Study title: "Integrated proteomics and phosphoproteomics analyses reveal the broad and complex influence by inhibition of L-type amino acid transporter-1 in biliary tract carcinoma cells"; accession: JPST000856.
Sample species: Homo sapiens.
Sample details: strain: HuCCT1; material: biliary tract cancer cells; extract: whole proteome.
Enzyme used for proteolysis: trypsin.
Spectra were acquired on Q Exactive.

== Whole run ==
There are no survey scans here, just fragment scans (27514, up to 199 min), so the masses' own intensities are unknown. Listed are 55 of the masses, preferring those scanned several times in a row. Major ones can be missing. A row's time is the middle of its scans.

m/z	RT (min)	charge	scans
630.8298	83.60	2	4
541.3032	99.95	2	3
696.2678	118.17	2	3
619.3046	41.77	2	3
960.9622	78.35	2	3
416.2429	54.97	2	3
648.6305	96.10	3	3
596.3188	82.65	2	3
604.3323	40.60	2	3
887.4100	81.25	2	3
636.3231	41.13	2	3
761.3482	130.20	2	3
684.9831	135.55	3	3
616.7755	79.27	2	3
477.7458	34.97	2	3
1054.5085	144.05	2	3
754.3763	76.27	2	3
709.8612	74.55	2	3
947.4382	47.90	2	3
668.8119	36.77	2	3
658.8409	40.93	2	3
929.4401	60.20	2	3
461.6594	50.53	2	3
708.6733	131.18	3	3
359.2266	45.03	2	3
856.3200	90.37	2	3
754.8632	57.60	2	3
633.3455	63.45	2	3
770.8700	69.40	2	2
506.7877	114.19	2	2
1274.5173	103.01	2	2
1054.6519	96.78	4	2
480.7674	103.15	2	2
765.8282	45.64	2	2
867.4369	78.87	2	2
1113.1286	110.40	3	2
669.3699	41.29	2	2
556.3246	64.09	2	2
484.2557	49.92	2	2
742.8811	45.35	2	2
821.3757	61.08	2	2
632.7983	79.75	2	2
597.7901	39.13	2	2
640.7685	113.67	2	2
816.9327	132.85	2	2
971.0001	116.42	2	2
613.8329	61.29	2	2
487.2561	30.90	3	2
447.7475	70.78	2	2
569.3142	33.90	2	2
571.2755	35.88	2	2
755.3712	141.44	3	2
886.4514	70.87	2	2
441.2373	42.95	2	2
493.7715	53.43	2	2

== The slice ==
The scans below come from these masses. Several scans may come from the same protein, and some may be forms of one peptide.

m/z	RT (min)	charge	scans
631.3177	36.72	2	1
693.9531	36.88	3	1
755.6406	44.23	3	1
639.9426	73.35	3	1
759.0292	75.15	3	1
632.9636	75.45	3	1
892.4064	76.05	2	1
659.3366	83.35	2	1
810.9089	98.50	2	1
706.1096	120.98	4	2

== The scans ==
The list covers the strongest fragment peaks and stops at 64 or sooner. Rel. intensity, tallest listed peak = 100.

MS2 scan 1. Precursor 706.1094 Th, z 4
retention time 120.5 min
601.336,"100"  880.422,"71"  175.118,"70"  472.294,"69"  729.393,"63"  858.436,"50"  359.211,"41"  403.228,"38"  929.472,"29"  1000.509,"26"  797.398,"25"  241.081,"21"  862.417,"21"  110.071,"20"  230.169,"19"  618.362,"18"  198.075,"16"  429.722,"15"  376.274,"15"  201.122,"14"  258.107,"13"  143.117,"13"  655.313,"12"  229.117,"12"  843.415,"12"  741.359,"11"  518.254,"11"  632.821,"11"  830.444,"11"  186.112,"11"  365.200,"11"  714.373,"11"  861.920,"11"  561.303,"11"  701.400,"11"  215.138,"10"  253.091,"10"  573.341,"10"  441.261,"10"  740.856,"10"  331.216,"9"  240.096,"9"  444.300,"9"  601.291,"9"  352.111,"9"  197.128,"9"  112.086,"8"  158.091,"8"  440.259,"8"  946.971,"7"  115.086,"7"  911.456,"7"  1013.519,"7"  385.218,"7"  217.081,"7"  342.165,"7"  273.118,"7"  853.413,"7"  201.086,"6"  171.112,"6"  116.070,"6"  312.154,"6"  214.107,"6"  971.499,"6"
Fragment matches: b3 at 601.336, y7 at 880.422, y1 at 175.118, b2 at 472.294, b4 at 729.393, b5 at 858.436, b1 at 359.211, y3 at 403.228, b6 at 929.472, b7 at 1000.509, y13^2+ at 797.398, y7-H2O at 862.417, immonium H at 110.071, tag ion at 230.169, LS internal at 201.122, EQ internal at 258.107, AV-CO internal at 143.117, y5 at 655.313, VE internal at 229.117, y12^2+ isotope at 741.359, y4 at 518.254, y10^2+ at 632.821, a5 at 830.444, y14^2+ at 861.920, a4 at 701.400, HD internal at 253.091, a3 at 573.341, y12^2+ at 740.856, a1 at 331.216, EQ-H2O internal at 240.096, a2 at 444.300, immonium R-NH3 at 112.086, y1-NH3 at 158.091, y16^2+ at 946.971, y15^2+ at 911.456, y3-H2O at 385.218, SQ(deam) internal at 217.081, y2-NH3 at 273.118, y14-NH3^2+ at 853.413, EA internal at 201.086, AV internal at 171.112, b15^2+ at 971.499
Putative peptide: (tmt)-EIEQEAAVELSQ(deam)LRDPQHDLDR 0.95
Protein: Cytochrome b-c1 complex subunit Rieske, mitochondrial (UQCRFS1, P47985)

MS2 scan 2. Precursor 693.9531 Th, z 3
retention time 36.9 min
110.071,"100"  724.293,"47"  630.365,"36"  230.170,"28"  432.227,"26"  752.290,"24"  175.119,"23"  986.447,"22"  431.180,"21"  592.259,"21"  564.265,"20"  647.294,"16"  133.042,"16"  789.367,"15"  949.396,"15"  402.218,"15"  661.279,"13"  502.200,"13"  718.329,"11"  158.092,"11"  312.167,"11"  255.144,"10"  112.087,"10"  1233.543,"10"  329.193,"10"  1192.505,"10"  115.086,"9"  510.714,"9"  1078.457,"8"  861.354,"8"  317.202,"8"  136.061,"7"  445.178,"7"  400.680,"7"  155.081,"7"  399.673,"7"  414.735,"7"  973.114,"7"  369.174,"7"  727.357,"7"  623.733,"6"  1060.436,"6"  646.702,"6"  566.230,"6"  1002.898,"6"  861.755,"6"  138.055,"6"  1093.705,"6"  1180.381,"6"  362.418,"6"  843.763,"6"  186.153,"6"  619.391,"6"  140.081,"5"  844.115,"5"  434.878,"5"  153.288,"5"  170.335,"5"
Fragment matches: immonium H at 110.071, a4 at 724.293, tag ion at 230.170, b2 at 432.227, b4 at 752.290, y1 at 175.119, b3 at 592.259, a3 at 564.265, y6 at 647.294, immonium C(cam) at 133.042, y8 at 789.367, y9 at 949.396, b6^2+ at 502.200, y7 at 718.329, y1-NH3 at 158.092, y3-NH3 at 312.167, y2-NH3 at 255.144, immonium R-NH3 at 112.087, y3 at 329.193, b1 at 317.202, b5^2+ at 445.178, GP internal at 155.081, y10-NH3 at 1060.436, b7^2+ at 566.230
Putative peptide: (tmt)-SDC(cam)C(cam)HNQC(cam)AAGC(cam)TGPR 0.99
Protein: Epidermal growth factor receptor (EGFR, P00533)

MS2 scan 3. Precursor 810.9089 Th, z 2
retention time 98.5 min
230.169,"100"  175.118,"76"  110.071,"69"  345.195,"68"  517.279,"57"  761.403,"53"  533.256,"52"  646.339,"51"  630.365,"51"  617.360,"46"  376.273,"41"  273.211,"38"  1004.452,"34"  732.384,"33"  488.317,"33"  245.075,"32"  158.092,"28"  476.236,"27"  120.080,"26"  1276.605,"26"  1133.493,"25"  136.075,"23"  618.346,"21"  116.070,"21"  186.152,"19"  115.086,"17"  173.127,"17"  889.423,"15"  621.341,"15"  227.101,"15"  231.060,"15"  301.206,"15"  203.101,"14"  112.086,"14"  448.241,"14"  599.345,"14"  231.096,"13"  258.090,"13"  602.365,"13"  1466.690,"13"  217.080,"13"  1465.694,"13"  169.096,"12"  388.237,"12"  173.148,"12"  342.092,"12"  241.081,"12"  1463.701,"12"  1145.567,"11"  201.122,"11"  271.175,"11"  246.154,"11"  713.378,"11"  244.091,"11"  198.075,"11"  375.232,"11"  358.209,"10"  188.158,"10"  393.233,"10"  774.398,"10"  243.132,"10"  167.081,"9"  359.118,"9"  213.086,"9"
Fragment matches: tag ion at 230.169, y1 at 175.118, b1 at 345.195, b3 at 533.256, b4 at 646.339, y5 at 617.360, b7 at 1004.452, y6 at 732.384, y4 at 488.317, y1-NH3 at 158.092, b2 at 476.236, y11 at 1276.605, b8 at 1133.493, a4 at 618.346, b6 at 889.423, immonium R-NH3 at 112.086, a2 at 448.241, y5-H2O at 599.345, y10 at 1145.567, y2-NH3 at 271.175, y3 at 375.232, y3-NH3 at 358.209, b5 at 774.398, QDD internal at 359.118
Putative peptide: (tmt)-DMGIQDDELSLR 0.99
Protein: Ubiquitin-like protein 7 (UBL7, Q96S82)

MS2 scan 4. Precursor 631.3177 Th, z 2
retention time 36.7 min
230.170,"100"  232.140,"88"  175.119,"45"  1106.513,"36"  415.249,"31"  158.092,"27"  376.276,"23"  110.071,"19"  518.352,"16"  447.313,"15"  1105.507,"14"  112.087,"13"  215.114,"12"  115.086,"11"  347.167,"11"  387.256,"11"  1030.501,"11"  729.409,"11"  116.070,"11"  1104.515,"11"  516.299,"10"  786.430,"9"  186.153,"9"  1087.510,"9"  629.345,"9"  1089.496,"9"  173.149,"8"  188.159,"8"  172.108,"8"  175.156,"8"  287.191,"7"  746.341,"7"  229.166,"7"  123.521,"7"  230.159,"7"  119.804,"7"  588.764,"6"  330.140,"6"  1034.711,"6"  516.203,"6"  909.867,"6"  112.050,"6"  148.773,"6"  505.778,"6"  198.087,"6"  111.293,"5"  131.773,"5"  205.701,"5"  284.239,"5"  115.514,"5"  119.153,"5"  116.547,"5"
Fragment matches: tag ion at 230.170, y2 at 232.140, y1 at 175.119, b2 at 415.249, y1-NH3 at 158.092, immonium R-NH3 at 112.087, y2-NH3 at 215.114, y3 at 347.167, a2 at 387.256, b8 at 1030.501, b5 at 729.409, b3 at 516.299, b6 at 786.430, b1 at 287.191, y7 at 746.341, y3-NH3 at 330.140, y5-NH3 at 516.203
Putative peptide: (tmt)-GQTNVGQ(deam)DGR 0.99
Protein: Vacuolar protein sorting-associated protein 53 homolog (VPS53, Q5VIR6)

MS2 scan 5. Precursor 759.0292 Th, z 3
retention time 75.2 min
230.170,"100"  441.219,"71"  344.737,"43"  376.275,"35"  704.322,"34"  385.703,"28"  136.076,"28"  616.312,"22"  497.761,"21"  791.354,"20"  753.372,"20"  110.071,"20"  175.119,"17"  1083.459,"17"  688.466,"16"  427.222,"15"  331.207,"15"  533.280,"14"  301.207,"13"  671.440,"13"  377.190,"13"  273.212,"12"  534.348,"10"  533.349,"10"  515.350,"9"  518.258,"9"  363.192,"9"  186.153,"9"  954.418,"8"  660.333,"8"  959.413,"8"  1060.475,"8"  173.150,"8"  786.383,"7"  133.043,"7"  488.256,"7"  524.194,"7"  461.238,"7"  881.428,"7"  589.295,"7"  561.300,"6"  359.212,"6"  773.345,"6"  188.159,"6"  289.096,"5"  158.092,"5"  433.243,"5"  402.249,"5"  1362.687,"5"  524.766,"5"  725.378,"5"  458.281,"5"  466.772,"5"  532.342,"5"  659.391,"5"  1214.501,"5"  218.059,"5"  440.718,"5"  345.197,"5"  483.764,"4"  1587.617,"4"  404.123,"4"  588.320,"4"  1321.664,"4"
Fragment matches: tag ion at 230.170, y4^2+ at 344.737, y1 at 376.275, b5 at 704.322, immonium Y at 136.076, b6 at 791.354, b8 at 1083.459, y4 at 688.466, b1 at 301.207, y4-NH3 at 671.440, a1 at 273.212, y2-NH3 at 515.350, b3 at 518.258, b7 at 954.418, y11^2+ at 786.383, immonium C(cam) at 133.043, b2 at 461.238, b4 at 589.295, a4 at 561.300, b6-H2O at 773.345, C(cam)GA internal at 289.096, a2 at 433.243, y5^2+ at 402.249, y6^2+ at 466.772, b9 at 1214.501, b12 at 1587.617, C(cam)GAD internal at 404.123, y9 at 1321.664
Putative peptide: (tmt)-AC(cam)GADSYEMEEDGVRK(tmt) 0.99
Protein: Epidermal growth factor receptor (EGFR, P00533)

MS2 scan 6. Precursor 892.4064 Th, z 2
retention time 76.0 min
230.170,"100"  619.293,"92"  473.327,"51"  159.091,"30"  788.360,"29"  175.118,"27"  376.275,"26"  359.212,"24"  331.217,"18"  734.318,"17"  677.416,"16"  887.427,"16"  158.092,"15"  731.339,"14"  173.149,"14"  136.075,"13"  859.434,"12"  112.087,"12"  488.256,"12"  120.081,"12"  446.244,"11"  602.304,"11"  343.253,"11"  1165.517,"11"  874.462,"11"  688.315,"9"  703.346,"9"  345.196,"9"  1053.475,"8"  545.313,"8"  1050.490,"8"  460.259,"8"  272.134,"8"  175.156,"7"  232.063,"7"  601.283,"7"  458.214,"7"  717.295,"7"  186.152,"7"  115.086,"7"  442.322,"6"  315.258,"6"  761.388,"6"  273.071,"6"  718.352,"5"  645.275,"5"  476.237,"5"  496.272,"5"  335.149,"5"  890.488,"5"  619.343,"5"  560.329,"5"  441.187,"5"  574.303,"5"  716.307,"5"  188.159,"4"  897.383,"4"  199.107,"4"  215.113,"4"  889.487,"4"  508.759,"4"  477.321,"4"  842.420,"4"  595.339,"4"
Fragment matches: tag ion at 230.170, y6 at 619.293, immonium W at 159.091, b5 at 788.360, y1 at 175.118, b1 at 359.212, a1 at 331.217, y7 at 734.318, b6 at 887.427, y1-NH3 at 158.092, b4 at 731.339, immonium Y at 136.075, a6 at 859.434, immonium R-NH3 at 112.087, b2 at 488.256, b8 at 1165.517, a4 at 703.346, y10 at 1053.475, b7 at 1050.490, a2 at 460.259, y3-NH3 at 272.134, y6-H2O at 601.283, y4-NH3 at 458.214, y7-NH3 at 717.295, a3 at 574.303, y7-H2O at 716.307, y8 at 897.383, y2-NH3 at 215.113
Putative peptide: (tmt)-EENEGVYN(deam)GSWGGR 0.99
Protein: Alpha-aminoadipic semialdehyde dehydrogenase (ALDH7A1, P49419)

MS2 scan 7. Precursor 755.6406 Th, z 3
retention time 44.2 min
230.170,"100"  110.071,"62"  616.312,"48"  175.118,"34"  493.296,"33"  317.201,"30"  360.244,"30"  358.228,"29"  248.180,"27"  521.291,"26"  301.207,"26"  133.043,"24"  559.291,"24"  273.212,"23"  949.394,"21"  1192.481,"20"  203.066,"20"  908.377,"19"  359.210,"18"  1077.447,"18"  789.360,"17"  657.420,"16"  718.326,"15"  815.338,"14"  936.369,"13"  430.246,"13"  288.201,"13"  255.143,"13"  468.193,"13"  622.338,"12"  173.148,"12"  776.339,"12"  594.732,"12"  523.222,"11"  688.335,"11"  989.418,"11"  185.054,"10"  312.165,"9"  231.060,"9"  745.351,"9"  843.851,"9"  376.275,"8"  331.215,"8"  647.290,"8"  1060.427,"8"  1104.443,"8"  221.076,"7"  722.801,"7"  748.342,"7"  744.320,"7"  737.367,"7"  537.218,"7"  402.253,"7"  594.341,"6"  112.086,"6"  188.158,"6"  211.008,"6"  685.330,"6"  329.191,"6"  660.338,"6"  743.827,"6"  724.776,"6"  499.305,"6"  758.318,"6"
Relative to scan 2, this peptide measures about 185.06 Da heavier. Shared peaks include that scan's b1, y1, y3, y6, y7, y8 and y9. Shifted by that mass, divided by the ion's charge: scan 2's b6^2+ to 594.732 (b8^2+ here).
Fragment matches: tag ion at 230.170, immonium H at 110.071, b4 at 616.312, y1 at 175.118, b1 at 317.201, immonium C(cam) at 133.043, y9 at 949.394, y11 at 1192.481, a6 at 908.377, y10 at 1077.447, y8 at 789.360, y7 at 718.326, b6 at 936.369, y2-NH3 at 255.143, b5 at 776.339, b8^2+ at 594.732, y3-NH3 at 312.165, y6 at 647.290, y10-NH3 at 1060.427, a5 at 748.342, b7^2+ at 537.218, immonium R-NH3 at 112.086, y3 at 329.191
Putative peptide: (tmt)-SPSDC(cam)C(cam)HN(deam)QC(cam)AAGC(cam)TGPR 0.99
Protein: Epidermal growth factor receptor (EGFR, P00533)

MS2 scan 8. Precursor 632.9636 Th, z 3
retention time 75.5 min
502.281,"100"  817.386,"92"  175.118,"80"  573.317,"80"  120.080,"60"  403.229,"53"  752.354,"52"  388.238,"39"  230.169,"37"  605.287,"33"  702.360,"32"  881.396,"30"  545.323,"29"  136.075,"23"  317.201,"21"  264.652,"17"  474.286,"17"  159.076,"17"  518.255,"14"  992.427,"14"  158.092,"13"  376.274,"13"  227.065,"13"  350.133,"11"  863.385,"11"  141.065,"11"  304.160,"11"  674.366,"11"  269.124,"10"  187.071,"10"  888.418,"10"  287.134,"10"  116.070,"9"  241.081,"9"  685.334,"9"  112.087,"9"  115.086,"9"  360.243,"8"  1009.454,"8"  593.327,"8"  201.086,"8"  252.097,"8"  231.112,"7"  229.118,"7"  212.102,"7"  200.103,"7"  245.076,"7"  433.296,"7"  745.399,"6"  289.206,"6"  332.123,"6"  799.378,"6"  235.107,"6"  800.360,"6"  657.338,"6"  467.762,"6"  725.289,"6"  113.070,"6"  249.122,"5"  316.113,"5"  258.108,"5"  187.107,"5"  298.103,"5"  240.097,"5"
Fragment matches: b3 at 502.281, b6 at 817.386, y1 at 175.118, b4 at 573.317, immonium F at 120.080, y3 at 403.229, y6 at 752.354, b2 at 388.238, tag ion at 230.169, y5 at 605.287, b5 at 702.360, y7 at 881.396, a4 at 545.323, b1 at 317.201, a3 at 474.286, DA-CO internal at 159.076, y4 at 518.255, y8-NH3 at 992.427, y1-NH3 at 158.092, ED-H2O internal at 227.065, FSD internal at 350.133, y7-H2O at 863.385, y2 at 304.160, a5 at 674.366, DA internal at 187.071, b7 at 888.418, y2-NH3 at 287.134, b5-NH3 at 685.334, immonium R-NH3 at 112.087, a2 at 360.243, y8 at 1009.454, AE internal at 201.086, VE internal at 229.118, AQ internal at 200.103, ED internal at 245.076, a1 at 289.206, FSD-H2O internal at 332.123, b6-H2O at 799.378, FS internal at 235.107, b6-NH3 at 800.360, AED internal at 316.113, QE internal at 258.108, AED-H2O internal at 298.103, QE-H2O internal at 240.097
Putative peptide: (tmt)-SANAEDAQEFSDVER 0.99
Protein: Protein S100-A14 (S100A14, Q9HCY8)

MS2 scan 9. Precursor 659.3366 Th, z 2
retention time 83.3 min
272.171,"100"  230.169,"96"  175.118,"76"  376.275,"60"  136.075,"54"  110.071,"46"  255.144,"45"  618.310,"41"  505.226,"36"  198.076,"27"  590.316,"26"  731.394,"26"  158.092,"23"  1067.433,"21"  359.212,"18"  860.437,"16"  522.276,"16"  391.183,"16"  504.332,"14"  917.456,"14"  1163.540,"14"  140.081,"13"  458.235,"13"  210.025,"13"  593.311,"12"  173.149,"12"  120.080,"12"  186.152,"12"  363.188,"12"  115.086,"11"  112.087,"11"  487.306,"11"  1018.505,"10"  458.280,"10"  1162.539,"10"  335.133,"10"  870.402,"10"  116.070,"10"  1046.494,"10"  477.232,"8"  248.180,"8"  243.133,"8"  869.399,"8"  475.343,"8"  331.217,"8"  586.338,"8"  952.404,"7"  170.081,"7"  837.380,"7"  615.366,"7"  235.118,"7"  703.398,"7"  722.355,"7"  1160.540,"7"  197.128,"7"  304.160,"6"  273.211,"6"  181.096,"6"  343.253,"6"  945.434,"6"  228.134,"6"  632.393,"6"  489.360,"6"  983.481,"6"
Fragment matches: y2 at 272.171, tag ion at 230.169, y1 at 175.118, y2-NH3 at 255.144, b3 at 618.310, b2 at 505.226, a3 at 590.316, b4 at 731.394, y1-NH3 at 158.092, b5 at 860.437, b6 at 917.456, y4 at 458.235, immonium R-NH3 at 112.087, a7 at 1018.505, b7 at 1046.494, a2 at 477.232, a4 at 703.398
Putative peptide: (tmt)-C(cam)N(deam)LLEGEPR 0.99
Protein: Epidermal growth factor receptor (EGFR, P00533)

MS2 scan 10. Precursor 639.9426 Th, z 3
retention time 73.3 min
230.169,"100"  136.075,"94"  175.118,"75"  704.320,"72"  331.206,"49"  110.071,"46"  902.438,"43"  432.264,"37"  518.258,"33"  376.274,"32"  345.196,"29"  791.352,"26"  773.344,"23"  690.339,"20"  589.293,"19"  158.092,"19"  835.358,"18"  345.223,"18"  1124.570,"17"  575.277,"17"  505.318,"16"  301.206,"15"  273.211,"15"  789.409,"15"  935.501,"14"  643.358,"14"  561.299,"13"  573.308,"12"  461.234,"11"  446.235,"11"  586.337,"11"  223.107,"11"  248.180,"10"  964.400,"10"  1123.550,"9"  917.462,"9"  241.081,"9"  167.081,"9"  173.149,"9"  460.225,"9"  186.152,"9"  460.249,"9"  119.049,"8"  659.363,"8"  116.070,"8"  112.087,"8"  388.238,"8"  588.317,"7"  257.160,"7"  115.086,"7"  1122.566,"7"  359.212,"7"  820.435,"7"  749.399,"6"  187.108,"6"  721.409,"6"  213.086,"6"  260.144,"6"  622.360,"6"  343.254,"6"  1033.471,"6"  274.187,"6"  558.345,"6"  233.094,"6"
Against scan 5, this peptide measures about 357.26 Da lighter. Recurring here: that scan's b1, b2, b3, b4, b5 and b6. Shifted by that mass: that scan's y4 to 331.206 (y3 here), y9 to 964.400 (y8 here).
Fragment matches: tag ion at 230.169, immonium Y at 136.075, y1 at 175.118, b5 at 704.320, y3 at 331.206, b3 at 518.258, b6 at 791.352, b6-H2O at 773.344, b4 at 589.293, y1-NH3 at 158.092, y7 at 835.358, y5 at 575.277, b1 at 301.206, a1 at 273.211, a4 at 561.299, b2 at 461.234, y4 at 446.235, y8 at 964.400, immonium R-NH3 at 112.087, y2-NH3 at 257.160, y2 at 274.187
Putative peptide: (tmt)-AC(cam)GADSYEMEEDGVR 0.99
Protein: Epidermal growth factor receptor (EGFR, P00533)

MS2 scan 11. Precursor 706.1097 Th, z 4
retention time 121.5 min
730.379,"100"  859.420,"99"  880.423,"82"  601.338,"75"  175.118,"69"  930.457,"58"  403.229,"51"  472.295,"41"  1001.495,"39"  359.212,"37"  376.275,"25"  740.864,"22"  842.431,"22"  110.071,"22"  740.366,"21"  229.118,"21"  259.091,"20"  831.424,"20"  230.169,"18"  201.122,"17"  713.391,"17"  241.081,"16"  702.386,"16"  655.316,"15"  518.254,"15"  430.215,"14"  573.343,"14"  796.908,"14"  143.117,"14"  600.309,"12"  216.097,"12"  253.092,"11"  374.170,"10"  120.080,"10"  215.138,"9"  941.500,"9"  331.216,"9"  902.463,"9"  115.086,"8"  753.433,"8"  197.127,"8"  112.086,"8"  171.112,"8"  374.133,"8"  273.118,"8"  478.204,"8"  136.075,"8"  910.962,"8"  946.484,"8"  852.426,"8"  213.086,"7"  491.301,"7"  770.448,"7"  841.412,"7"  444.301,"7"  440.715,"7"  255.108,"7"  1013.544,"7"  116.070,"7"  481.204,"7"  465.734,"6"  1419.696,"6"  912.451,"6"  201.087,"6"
The same precursor as scan 1. A modification may sit on another residue here, which would move the fragments between the two sites. Shared peaks include scan 1's b1, b2, b3, y1, y3, y4, y5 and y7.
Fragment matches: b4 at 730.379, b5 at 859.420, y7 at 880.423, b3 at 601.338, y1 at 175.118, b6 at 930.457, y3 at 403.229, b2 at 472.295, b7 at 1001.495, b1 at 359.212, y12^2+ isotope at 740.864, immonium H at 110.071, y12^2+ at 740.366, VE internal at 229.118, EQ(deam) internal at 259.091, a5 at 831.424, tag ion at 230.169, LS internal at 201.122, EQ(deam)-H2O internal at 241.081, a4 at 702.386, y5 at 655.316, y4 at 518.254, a3 at 573.343, y13^2+ at 796.908, AV-CO internal at 143.117, SQ internal at 216.097, HD internal at 253.092, a1 at 331.216, a6 at 902.463, immonium R-NH3 at 112.086, AV internal at 171.112, y2-NH3 at 273.118, DPQH internal at 478.204, y15^2+ at 910.962, y16^2+ at 946.484, y14-H2O^2+ at 852.426, DP internal at 213.086, b5-H2O at 841.412, a2 at 444.301, y7^2+ at 440.715, HDLD internal at 481.204, b6-H2O at 912.451, EA internal at 201.087
Putative peptide: (tmt)-EIEQ(deam)EAAVELSQLRDPQHDLDR 0.99
Protein: Cytochrome b-c1 complex subunit Rieske, mitochondrial (UQCRFS1, P47985)

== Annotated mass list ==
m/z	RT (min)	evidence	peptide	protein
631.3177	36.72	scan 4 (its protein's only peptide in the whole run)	(tmt)-GQTNVGQ(deam)DGR	VPS53 (rests on one peptide)
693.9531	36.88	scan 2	(tmt)-SDC(cam)C(cam)HNQC(cam)AAGC(cam)TGPR	EGFR
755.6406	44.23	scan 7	(tmt)-SPSDC(cam)C(cam)HN(deam)QC(cam)AAGC(cam)TGPR	EGFR
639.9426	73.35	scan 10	(tmt)-AC(cam)GADSYEMEEDGVR	EGFR
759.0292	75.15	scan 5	(tmt)-AC(cam)GADSYEMEEDGVRK(tmt)	EGFR
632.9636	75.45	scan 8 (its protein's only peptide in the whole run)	(tmt)-SANAEDAQEFSDVER	S100A14 (rests on one peptide)
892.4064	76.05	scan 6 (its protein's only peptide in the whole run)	(tmt)-EENEGVYN(deam)GSWGGR	ALDH7A1 (rests on one peptide)
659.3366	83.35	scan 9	(tmt)-C(cam)N(deam)LLEGEPR	EGFR
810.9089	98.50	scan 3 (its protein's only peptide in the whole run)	(tmt)-DMGIQDDELSLR	UBL7 (rests on one peptide)
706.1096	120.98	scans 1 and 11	(tmt)-EIEQ(deam)EAAVELSQLRDPQHDLDR	UQCRFS1

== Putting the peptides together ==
- Scans 2, 5, 7, 9 and 10: 5 peptides of Epidermal growth factor receptor (EGFR, P00533). These scans cover residues 227-244, 310-325 and 539-547 of its 1210 residues.